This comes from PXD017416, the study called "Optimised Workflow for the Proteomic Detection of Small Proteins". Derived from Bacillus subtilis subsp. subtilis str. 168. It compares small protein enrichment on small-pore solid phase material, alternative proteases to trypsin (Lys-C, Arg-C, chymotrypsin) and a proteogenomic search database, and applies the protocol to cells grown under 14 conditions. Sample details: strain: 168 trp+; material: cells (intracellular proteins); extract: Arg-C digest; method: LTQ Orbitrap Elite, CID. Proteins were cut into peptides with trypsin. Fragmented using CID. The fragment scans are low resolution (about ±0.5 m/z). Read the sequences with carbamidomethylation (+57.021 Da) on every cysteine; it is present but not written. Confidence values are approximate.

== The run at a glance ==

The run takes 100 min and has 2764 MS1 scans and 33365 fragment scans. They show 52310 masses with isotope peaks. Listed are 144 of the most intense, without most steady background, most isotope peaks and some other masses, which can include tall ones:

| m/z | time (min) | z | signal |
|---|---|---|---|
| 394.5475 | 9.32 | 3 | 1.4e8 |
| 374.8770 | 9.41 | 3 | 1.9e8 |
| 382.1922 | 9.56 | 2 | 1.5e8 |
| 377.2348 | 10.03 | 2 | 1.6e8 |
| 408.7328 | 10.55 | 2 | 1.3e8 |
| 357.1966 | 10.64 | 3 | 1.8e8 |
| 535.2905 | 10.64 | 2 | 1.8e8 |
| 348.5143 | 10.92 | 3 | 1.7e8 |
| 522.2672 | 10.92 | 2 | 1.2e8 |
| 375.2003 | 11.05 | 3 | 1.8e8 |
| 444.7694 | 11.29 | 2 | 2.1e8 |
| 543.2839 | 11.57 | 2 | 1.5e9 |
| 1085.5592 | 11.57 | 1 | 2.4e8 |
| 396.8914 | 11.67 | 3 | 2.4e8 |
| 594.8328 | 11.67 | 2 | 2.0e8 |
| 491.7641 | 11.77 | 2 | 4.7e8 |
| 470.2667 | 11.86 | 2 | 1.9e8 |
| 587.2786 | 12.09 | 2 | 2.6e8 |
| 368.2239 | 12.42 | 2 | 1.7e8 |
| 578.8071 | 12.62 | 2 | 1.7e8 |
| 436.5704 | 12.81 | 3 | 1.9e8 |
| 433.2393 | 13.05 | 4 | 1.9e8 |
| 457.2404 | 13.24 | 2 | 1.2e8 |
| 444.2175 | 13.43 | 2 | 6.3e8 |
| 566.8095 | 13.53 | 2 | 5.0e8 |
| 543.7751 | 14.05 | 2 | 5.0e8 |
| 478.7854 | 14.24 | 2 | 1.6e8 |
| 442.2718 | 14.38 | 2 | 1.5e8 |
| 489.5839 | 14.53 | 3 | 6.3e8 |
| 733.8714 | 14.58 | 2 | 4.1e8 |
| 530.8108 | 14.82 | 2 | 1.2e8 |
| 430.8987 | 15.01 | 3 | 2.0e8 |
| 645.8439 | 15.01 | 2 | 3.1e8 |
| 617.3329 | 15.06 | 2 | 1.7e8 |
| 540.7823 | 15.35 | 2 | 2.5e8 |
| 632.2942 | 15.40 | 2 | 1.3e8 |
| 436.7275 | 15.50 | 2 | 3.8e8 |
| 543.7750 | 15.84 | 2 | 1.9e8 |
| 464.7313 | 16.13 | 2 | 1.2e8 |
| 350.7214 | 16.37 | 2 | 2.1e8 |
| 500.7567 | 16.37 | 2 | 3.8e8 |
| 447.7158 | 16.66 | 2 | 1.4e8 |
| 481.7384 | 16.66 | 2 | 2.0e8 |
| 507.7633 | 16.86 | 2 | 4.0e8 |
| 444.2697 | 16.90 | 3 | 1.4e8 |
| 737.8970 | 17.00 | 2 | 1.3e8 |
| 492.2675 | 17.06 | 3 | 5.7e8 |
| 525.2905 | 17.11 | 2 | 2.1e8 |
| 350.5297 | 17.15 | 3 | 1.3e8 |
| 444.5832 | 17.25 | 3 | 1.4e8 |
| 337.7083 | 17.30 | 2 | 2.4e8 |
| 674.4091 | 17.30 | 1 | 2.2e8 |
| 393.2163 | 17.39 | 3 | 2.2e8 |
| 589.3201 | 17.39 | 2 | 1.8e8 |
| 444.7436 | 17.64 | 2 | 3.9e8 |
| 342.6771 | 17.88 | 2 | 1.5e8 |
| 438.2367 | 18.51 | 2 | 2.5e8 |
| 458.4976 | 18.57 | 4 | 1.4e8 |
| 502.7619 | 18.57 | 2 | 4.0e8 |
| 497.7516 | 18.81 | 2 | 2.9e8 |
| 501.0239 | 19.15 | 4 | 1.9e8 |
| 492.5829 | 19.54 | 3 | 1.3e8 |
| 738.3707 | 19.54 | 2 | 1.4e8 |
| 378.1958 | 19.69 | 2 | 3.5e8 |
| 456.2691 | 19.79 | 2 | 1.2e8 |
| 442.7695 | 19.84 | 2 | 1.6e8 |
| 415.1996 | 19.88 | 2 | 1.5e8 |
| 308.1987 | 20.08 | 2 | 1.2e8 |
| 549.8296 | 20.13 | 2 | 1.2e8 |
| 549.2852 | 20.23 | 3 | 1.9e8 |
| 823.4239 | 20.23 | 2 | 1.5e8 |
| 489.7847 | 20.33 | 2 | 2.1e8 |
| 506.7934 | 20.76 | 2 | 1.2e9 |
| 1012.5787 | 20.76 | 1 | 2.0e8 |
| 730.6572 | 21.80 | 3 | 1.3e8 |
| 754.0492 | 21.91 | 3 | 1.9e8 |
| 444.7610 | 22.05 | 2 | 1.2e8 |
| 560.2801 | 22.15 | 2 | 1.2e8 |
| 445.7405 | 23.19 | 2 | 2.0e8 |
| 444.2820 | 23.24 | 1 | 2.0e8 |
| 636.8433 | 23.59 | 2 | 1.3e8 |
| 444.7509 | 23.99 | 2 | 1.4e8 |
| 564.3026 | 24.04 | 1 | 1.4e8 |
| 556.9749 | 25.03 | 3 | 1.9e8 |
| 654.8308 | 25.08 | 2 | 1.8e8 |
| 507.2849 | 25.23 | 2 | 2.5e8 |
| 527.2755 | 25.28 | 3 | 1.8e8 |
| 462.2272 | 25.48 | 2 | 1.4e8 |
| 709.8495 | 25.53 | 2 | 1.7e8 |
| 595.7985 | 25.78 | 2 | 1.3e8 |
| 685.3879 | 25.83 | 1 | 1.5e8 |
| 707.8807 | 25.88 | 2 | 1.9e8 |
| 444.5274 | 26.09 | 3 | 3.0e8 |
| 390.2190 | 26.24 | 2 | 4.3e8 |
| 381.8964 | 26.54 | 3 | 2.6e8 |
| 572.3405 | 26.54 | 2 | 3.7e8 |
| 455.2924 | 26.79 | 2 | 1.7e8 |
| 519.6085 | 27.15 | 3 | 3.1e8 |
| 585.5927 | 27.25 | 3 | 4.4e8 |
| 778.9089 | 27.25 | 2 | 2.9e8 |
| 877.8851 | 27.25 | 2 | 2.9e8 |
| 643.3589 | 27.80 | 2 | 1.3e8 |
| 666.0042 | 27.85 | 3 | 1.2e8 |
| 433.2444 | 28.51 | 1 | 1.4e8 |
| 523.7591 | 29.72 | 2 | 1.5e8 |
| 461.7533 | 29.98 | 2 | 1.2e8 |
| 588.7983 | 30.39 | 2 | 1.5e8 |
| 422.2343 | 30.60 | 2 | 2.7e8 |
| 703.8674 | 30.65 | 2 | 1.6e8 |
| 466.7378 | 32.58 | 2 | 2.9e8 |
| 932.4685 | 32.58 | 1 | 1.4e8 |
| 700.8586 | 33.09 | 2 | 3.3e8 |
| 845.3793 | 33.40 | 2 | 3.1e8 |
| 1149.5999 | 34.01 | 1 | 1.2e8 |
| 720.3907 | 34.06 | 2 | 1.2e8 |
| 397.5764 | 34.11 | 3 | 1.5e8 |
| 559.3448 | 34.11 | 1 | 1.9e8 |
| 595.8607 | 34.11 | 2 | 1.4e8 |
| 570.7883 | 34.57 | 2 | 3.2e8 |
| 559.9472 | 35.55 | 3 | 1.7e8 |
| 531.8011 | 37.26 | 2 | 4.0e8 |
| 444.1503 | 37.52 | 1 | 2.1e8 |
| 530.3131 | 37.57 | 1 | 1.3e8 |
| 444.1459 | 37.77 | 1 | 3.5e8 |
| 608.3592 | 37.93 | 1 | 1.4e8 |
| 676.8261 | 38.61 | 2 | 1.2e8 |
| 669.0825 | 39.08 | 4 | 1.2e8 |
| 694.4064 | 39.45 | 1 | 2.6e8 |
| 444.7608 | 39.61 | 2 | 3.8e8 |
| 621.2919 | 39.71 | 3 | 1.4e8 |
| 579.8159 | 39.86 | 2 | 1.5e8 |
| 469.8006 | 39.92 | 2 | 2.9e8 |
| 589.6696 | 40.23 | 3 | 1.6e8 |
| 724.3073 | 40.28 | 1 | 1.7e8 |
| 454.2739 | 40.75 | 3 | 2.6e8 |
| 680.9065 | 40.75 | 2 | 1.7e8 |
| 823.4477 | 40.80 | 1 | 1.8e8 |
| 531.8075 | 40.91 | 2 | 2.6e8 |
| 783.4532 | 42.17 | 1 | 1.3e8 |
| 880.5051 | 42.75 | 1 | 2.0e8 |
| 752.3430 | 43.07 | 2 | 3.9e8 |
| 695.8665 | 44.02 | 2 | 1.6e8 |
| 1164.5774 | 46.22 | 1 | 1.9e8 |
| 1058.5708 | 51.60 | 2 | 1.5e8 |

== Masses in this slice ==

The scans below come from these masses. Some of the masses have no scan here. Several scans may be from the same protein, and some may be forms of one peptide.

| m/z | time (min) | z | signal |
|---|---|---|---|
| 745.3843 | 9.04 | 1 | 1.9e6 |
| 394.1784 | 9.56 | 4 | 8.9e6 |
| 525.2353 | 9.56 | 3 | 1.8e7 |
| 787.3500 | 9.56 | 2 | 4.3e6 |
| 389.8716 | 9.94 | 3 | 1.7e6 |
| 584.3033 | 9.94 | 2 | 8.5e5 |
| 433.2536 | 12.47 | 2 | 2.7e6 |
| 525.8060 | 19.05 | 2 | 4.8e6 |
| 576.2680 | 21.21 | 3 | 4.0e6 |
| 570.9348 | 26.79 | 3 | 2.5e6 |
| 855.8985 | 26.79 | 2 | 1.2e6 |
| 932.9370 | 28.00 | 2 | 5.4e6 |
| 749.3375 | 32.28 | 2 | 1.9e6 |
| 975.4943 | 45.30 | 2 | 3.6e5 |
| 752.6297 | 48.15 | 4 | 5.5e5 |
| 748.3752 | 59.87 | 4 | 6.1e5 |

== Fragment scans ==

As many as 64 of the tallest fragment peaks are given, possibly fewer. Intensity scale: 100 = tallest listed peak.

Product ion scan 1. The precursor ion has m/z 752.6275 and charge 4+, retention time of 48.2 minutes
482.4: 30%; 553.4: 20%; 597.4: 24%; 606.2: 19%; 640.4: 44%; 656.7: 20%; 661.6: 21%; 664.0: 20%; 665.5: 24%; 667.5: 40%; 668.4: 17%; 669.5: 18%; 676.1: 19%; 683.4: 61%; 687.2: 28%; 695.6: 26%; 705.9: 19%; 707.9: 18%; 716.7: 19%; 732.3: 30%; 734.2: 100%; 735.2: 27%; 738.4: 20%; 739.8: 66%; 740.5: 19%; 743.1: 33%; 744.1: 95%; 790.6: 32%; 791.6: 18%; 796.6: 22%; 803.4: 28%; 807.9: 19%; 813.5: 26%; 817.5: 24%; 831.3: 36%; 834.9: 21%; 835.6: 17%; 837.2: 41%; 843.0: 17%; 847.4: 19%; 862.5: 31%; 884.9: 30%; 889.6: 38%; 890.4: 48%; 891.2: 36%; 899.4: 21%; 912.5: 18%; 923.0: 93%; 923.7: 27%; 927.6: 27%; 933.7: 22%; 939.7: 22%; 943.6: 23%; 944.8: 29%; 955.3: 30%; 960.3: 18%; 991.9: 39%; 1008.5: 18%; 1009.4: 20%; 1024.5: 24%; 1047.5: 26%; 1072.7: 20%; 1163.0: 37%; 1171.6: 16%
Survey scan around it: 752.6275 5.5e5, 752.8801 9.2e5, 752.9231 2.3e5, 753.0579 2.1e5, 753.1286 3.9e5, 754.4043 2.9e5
Fragment matches:
482.4: y4
553.4: y5
667.5: y6
796.6: y7
943.6: y8
1072.7: y9
665.5: y11^2
734.2: y12^2
790.6: y13^2
890.4: y15^2
955.3: y16^2
923.0: y23^3
668.4: y6 isotope
First choice: QIDMLKKELESLIHQEEFENAAHVR
Estimated confidence: 0.99
Source protein: Protein-arginine kinase activator protein (mcsA, P37569)

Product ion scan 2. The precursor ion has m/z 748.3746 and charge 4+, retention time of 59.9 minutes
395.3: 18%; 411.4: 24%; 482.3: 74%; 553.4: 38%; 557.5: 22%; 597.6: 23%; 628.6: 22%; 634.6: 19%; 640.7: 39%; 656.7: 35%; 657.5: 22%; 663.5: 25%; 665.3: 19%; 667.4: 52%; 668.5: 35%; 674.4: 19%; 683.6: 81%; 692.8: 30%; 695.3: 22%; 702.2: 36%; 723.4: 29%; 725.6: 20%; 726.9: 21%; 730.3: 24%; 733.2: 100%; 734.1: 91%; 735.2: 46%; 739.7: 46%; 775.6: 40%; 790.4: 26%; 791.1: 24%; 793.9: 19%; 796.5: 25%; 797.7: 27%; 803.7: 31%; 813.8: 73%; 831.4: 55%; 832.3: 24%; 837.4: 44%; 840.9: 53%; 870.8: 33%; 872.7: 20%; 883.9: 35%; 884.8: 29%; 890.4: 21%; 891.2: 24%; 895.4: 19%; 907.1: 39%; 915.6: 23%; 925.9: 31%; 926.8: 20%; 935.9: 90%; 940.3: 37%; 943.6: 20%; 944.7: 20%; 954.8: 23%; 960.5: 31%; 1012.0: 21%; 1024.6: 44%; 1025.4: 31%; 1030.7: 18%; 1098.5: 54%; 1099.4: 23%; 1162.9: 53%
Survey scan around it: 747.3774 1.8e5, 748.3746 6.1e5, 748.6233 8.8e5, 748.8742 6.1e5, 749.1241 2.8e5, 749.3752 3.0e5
Against scan 1, this peptide measures about 17.01 Da lighter. Recurring here: that scan's y4, y5, y6, y7, y8, y13^2 and y15^2.
Fragment matches:
411.4: y3
482.3: y4
553.4: y5
667.4: y6
796.5: y7
943.6: y8
790.4: y13^2
890.4: y15^2
1012.0: y17^2
831.4: b14^2
895.4: b15^2
1024.6: b17^2
683.6: b17^3
1098.5: b18^2
1162.9: b19^2
775.6: b19^3
813.8: b20^3
837.4: b21^3
695.3: b6-17
597.6: b15^3 or b10-18^2
First choice: [Gln->pyro-Glu]-QIDMLKKELESLIHQEEFENAAHVR
Estimated confidence: 0.99
Source protein: Protein-arginine kinase activator protein (mcsA, P37569)

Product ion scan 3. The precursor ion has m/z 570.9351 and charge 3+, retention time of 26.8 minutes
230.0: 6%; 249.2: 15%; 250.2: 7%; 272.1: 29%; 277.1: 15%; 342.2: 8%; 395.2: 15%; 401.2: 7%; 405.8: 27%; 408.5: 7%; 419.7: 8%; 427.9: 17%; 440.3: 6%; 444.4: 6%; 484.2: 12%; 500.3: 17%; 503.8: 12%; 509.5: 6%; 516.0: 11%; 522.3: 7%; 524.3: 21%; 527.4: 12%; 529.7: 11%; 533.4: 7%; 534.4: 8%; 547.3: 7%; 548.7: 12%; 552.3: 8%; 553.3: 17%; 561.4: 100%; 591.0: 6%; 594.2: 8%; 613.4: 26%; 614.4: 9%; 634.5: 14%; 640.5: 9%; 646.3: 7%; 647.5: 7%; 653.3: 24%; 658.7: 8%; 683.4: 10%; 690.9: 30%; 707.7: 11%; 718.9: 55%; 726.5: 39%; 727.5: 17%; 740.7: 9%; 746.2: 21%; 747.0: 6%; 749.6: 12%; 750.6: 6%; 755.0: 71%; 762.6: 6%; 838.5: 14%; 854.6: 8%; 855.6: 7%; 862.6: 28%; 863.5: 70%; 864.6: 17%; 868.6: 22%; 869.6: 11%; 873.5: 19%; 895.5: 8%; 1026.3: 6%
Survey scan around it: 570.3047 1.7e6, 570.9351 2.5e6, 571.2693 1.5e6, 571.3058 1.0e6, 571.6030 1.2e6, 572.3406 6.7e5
Fragment matches:
395.2: y3
524.3: y4
653.3: y5
873.5: y7
522.3: y9^2
591.0: y10^2
634.5: y11^2
690.9: y12^2
755.0: y13^2
503.8: y13^3
444.4: b4
838.5: b8
419.7: b8^2
895.5: b9
529.7: b10^2
740.7: b13^2
First choice: AMQLSHGIGYEEYGR
Estimated confidence: 0.99
Source protein: Uncharacterized protein YuzK (yuzK, C0H3Q9)

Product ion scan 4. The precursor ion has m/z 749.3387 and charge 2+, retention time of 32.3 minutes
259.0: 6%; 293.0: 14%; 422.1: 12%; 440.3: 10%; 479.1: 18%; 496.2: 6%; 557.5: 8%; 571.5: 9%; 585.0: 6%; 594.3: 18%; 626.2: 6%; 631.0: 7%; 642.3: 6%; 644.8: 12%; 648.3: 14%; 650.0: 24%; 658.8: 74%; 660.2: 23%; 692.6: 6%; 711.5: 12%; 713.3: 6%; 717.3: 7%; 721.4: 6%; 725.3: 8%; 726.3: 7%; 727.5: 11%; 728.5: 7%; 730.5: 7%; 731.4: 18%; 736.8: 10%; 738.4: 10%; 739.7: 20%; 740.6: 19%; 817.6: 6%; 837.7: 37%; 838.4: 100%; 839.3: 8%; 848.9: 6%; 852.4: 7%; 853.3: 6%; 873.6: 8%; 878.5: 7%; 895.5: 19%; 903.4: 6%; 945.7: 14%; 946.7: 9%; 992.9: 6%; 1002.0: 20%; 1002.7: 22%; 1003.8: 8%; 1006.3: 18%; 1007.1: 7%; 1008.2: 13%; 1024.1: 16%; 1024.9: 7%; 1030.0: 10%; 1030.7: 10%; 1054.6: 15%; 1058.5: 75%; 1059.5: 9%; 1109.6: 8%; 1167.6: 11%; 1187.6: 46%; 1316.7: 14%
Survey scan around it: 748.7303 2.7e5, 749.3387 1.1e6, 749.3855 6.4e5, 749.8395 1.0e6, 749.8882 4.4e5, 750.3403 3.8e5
Relative to scan 3, this peptide measures about 213.12 Da lighter. The peaks in common include scan 3's b8 and b9. Moved by the same mass, divided by the ion's charge: that scan's y5 to 440.3 (y3 here), y7 to 660.2 (y5 here), y13^2 to 648.3 (y11^2 here).
Fragment matches:
440.3: y3
660.2: y5
1054.6: y9
1167.6: y10
648.3: y11^2
725.3: b7
838.4: b8
895.5: b9
1058.5: b10
1187.6: b11
594.3: b11^2
1316.7: b12
658.8: b12^2
422.1: y3-18
642.3: y5-18
878.5: b9-17
839.3: b8 isotope
1059.5: b10 isotope
First choice: AMQLSHGIGYEEY
Estimated confidence: 0.99
Source protein: Uncharacterized protein YuzK (yuzK, C0H3Q9)

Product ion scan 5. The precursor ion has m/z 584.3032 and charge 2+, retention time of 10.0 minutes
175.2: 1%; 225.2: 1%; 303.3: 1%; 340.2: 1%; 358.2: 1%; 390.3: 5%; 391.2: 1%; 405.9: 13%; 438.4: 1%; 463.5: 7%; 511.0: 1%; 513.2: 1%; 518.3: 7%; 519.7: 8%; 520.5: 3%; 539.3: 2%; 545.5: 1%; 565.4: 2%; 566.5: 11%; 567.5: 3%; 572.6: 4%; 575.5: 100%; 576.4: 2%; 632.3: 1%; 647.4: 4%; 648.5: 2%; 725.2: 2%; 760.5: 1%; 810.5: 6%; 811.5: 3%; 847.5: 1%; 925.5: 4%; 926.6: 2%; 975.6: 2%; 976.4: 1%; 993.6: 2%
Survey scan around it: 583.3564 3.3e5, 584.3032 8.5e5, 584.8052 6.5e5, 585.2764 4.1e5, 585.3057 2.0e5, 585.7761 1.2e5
Fragment matches:
175.2: y1
303.3: y2
390.3: y3
518.3: y4
647.4: y5
810.5: y6
405.9: y6^2
925.5: y7
463.5: y7^2
519.7: y8^2
993.6: b8
575.5: prec-18^2
391.2: y3 isotope
648.5: y5 isotope
811.5: y6 isotope
926.6: y7 isotope
First choice: ELDYEKSKR
Estimated confidence: 0.99
Source protein: Uncharacterized protein YuzK (yuzK, C0H3Q9)

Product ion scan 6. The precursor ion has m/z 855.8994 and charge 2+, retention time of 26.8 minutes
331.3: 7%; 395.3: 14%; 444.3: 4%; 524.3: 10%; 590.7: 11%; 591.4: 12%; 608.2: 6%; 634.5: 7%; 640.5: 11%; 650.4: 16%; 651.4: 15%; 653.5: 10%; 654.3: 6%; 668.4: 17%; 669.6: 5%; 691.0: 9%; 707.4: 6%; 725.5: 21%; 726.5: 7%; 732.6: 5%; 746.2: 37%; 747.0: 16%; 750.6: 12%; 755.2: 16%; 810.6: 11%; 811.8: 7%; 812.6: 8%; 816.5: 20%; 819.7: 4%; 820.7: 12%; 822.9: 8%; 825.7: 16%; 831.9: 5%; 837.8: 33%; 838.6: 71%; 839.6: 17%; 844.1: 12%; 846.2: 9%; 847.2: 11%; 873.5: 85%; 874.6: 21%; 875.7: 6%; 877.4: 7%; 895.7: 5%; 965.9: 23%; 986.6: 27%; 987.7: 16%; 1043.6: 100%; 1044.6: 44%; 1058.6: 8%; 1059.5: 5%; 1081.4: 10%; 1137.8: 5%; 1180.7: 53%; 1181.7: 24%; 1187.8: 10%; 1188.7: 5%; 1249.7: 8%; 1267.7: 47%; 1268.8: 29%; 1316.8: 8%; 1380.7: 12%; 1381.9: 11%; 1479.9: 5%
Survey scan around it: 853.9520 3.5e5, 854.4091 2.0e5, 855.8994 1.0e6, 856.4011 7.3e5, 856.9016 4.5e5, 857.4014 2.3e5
The same neutral mass as scan 3, in a different charge state and at about the same time. The peaks in common include that scan's b9, y3, y4, y5, y7, y11^2, y12^2 and y13^2.
Fragment matches:
395.3: y3
524.3: y4
653.5: y5
816.5: y6
873.5: y7
986.6: y8
1043.6: y9
1180.7: y10
1267.7: y11
634.5: y11^2
1380.7: y12
691.0: y12^2
755.2: y13^2
820.7: y14^2
331.3: b3
444.3: b4
668.4: b6
725.5: b7
838.6: b8
895.7: b9
1058.6: b10
1187.8: b11
1316.8: b12
1479.9: b13
1249.7: y11-18
746.2: y13-18^2
650.4: b6-18
707.4: b7-18
640.5: a6
810.6: a8
847.2: prec-18^2
654.3: y5 isotope
669.6: b6 isotope
726.5: b7 isotope
839.6: b8 isotope
874.6: y7 isotope
987.7: y8 isotope
1044.6: y9 isotope
1059.5: b10 isotope
1181.7: y10 isotope
1188.7: b11 isotope
1268.8: y11 isotope
1381.9: y12 isotope
First choice: AMQLSHGIGYEEYGR
Estimated confidence: 0.99
Source protein: Uncharacterized protein YuzK (yuzK, C0H3Q9)

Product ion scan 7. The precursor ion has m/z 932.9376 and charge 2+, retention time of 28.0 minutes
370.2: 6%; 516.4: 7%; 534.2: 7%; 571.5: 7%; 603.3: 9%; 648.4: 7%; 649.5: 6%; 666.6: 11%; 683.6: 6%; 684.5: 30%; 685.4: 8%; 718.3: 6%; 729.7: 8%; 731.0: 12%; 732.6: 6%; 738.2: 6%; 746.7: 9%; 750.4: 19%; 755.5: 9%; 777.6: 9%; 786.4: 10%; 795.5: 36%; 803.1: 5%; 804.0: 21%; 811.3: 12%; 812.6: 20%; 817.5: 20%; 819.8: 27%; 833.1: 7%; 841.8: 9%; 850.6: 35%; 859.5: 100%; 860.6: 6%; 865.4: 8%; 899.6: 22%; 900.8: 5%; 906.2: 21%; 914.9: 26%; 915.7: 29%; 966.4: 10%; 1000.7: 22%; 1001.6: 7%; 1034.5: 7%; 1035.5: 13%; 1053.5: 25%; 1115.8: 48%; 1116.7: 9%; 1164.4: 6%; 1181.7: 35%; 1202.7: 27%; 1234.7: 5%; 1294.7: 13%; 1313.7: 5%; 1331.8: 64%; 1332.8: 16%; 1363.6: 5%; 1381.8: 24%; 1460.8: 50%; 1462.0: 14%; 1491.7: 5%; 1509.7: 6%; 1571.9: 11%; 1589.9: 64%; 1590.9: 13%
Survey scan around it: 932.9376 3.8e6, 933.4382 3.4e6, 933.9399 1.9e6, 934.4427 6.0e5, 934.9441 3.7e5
Fragment matches:
534.2: y4
750.4: y6
865.4: y7
966.4: y8
1053.5: y9
1181.7: y10
1294.7: y11
1381.8: y12
1509.7: y13
755.5: y13^2
571.5: b5
684.5: b6
812.6: b7
899.6: b8
1000.7: b9
1115.8: b10
1202.7: b11
1331.8: b12
1460.8: b13
731.0: b13^2
1589.9: b14
859.5: b15^2
516.4: y4-18
1035.5: y9-18
1363.6: y12-18
1491.7: y13-18
746.7: y13-18^2
1313.7: b12-18
1571.9: b14-18
850.6: b15-18^2
666.6: b6-18 or b12^2
795.5: b14^2 or b7-17
685.4: b6 isotope
900.8: b8 isotope
1001.6: b9 isotope
1116.7: b10 isotope
1332.8: b12 isotope
1462.0: b13 isotope
1590.9: b14 isotope
First choice: LLEQSLKSTDSEEEQE
Estimated confidence: 0.99
Source protein: Protein-arginine kinase activator protein (mcsA, P37569)

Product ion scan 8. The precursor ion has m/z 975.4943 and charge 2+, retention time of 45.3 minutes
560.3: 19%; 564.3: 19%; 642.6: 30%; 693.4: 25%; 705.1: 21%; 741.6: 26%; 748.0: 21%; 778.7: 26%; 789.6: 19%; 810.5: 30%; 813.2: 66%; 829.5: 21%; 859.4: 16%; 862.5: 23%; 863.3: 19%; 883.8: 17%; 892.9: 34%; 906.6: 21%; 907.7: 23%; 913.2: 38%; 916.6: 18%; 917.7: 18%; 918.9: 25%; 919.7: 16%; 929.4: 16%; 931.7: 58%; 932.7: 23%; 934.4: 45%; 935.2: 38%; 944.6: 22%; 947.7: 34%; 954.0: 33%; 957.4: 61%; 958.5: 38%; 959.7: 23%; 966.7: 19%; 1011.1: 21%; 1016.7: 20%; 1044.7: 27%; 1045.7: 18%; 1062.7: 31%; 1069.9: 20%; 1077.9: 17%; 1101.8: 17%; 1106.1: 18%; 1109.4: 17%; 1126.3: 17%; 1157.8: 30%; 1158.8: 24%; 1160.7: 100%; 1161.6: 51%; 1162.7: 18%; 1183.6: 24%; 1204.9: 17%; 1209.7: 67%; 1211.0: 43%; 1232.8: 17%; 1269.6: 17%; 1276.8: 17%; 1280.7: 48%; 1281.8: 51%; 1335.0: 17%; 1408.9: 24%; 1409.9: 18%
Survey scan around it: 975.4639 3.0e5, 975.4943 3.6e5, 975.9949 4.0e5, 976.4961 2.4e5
Fragment matches:
564.3: y4
693.4: y5
934.4: y7
1062.7: y8
1209.7: y9
1280.7: y10
1408.9: y11
705.1: y11^2
813.2: y13^2
862.5: y14^2
741.6: b7
1016.7: b9
966.7: prec-18^2
1409.9: y11 isotope
First choice: ILVSEKAFQQLEEEMR
Estimated confidence: 0.99
Source protein: Uncharacterized protein YnzB (ynzB, O31807)

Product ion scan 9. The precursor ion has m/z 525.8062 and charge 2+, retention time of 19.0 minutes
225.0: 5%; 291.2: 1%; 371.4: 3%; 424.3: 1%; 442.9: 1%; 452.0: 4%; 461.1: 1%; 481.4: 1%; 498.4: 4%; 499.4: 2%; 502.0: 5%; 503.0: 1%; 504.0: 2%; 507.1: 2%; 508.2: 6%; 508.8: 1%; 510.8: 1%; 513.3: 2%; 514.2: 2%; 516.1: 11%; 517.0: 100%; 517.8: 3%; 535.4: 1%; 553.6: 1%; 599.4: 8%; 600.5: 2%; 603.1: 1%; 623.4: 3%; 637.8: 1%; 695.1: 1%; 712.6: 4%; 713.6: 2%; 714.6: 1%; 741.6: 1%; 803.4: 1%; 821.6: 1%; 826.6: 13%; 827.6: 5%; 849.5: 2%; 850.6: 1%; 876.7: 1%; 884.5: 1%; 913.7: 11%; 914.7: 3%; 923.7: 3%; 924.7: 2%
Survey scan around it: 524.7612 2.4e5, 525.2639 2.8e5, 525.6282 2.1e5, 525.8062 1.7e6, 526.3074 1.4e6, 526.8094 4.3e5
Fragment matches:
498.4: y4
599.4: y5
712.6: y6
826.6: y7
913.7: y8
225.0: b2
517.0: prec-18^2
600.5: y5 isotope
713.6: y6 isotope
827.6: y7 isotope
914.7: y8 isotope
First choice: HSNITPILR
Estimated confidence: 0.99
Source protein: Protein-arginine kinase activator protein (mcsA, P37569)

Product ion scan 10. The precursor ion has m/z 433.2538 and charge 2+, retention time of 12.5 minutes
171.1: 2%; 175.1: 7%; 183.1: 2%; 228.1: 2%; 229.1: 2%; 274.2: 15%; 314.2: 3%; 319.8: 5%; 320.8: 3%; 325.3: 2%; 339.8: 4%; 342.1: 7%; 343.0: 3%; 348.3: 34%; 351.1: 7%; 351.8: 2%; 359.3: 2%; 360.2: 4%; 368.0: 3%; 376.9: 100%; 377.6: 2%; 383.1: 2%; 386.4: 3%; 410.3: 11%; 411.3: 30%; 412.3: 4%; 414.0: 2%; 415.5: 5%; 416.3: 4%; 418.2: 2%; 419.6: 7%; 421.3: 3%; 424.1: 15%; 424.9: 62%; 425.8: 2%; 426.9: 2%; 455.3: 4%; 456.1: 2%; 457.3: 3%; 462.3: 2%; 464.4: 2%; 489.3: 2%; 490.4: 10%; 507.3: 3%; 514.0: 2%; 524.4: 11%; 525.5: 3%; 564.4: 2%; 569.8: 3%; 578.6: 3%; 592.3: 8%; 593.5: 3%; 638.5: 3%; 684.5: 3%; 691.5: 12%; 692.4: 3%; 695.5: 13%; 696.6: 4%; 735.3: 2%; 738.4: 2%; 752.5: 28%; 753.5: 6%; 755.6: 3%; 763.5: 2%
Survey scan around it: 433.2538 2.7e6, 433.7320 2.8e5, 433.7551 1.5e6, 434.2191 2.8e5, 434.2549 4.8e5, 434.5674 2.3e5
Fragment matches:
175.1: y1
274.2: y2
411.3: y3
524.4: y4
695.5: y6
348.3: y6^2
752.5: y7
376.9: y7^2
171.1: b2
228.1: b3
342.1: b4
455.3: b5
592.3: b6
691.5: b7
507.3: y4-17
314.2: a4
424.1: prec-18^2
412.3: y3 isotope
525.5: y4 isotope
593.5: b6 isotope
692.4: b7 isotope
696.6: y6 isotope
753.5: y7 isotope
First choice: IGGNLHVR
Estimated confidence: 0.99
Source protein: Protein-arginine kinase activator protein (mcsA, P37569)

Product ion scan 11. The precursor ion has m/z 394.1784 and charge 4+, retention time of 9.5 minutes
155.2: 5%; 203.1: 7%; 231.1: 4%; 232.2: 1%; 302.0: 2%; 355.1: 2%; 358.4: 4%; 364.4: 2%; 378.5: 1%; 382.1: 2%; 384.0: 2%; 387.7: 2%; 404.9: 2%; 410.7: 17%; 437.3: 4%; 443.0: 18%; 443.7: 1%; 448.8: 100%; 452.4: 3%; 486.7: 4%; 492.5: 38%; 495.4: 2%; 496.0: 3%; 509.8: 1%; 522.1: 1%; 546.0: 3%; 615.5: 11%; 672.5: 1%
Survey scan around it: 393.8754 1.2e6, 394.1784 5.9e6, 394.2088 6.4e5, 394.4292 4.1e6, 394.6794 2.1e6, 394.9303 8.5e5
Fragment matches:
452.4: y9^2
615.5: y12^2
410.7: y12^3
448.8: y13^3
492.5: y14^3
231.1: b2
203.1: a2
First choice: VMNPNDHPHGGGEGR
Estimated confidence: 0.99
Source protein: Large ribosomal subunit protein uL2 (rplB, P42919)

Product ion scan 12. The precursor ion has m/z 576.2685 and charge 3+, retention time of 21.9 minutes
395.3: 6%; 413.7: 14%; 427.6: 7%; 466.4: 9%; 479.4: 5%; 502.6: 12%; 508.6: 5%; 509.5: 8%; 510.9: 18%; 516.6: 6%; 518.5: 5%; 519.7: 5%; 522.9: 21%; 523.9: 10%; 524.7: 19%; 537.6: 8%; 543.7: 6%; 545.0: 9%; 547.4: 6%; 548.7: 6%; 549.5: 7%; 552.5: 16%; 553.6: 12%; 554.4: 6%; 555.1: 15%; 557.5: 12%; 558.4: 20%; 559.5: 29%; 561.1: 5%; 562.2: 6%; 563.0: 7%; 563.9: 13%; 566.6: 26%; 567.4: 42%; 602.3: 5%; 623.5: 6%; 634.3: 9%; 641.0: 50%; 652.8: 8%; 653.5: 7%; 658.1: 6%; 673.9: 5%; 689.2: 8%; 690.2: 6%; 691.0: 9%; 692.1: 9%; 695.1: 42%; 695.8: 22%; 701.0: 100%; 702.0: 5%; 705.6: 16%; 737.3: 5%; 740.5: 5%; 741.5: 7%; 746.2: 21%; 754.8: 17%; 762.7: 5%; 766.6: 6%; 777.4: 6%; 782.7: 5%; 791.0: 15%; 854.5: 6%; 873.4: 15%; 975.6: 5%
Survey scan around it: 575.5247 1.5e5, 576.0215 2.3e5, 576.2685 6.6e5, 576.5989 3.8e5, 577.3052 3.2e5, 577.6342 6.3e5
Against scan 6, the neutral mass is about 16.00 Da heavier. Recurring here: scan 6's y3, y5, y7, y11^2, y12^2 and y13^2. Shifted by that mass: that scan's b7 to 741.5, b8 to 854.5.
Fragment matches:
395.3: y3
653.5: y5
873.4: y7
634.3: y11^2
691.0: y12^2
754.8: y13^2
547.4: b5
741.5: b7
854.5: b8
602.3: b11^2
First choice: AM[Oxidation]QLSHGIGYEEYGR
Estimated confidence: 0.90
Source protein: Uncharacterized protein YuzK (yuzK, C0H3Q9)

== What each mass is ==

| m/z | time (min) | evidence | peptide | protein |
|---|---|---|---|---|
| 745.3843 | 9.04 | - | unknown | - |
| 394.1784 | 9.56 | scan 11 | VMNPNDHPHGGGEGR | rplB |
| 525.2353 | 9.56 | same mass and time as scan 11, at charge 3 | VMNPNDHPHGGGEGR | rplB |
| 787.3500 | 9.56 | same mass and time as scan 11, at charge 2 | VMNPNDHPHGGGEGR | rplB |
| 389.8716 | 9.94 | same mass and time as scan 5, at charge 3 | ELDYEKSKR | yuzK |
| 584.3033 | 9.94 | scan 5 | ELDYEKSKR | yuzK |
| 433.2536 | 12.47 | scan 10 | IGGNLHVR | mcsA |
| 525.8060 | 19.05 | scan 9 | HSNITPILR | mcsA |
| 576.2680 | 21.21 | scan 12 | AM[Oxidation]QLSHGIGYEEYGR | yuzK |
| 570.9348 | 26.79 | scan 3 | AMQLSHGIGYEEYGR | yuzK |
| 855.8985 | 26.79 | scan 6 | AMQLSHGIGYEEYGR | yuzK |
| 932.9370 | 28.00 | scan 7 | LLEQSLKSTDSEEEQE | mcsA |
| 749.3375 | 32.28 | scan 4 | AMQLSHGIGYEEY | yuzK |
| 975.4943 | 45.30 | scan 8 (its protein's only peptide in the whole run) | ILVSEKAFQQLEEEMR | ynzB (rests on one peptide) |
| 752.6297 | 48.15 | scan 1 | QIDMLKKELESLIHQEEFENAAHVR | mcsA |
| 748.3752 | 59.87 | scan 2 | [Gln->pyro-Glu]-QIDMLKKELESLIHQEEFENAAHVR | mcsA |

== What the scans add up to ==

- Scans 1, 2, 7, 9 and 10: 4 peptides of Protein-arginine kinase activator protein (mcsA, P37569). These scans cover residues 107-115, 132-139, 141-165 and 170-185 of its 185 residues.
- Scans 3, 4, 5, 6 and 12: 3 peptides of Uncharacterized protein YuzK (yuzK, C0H3Q9). These scans cover residues 4-18 and 31-39 of its 45 residues.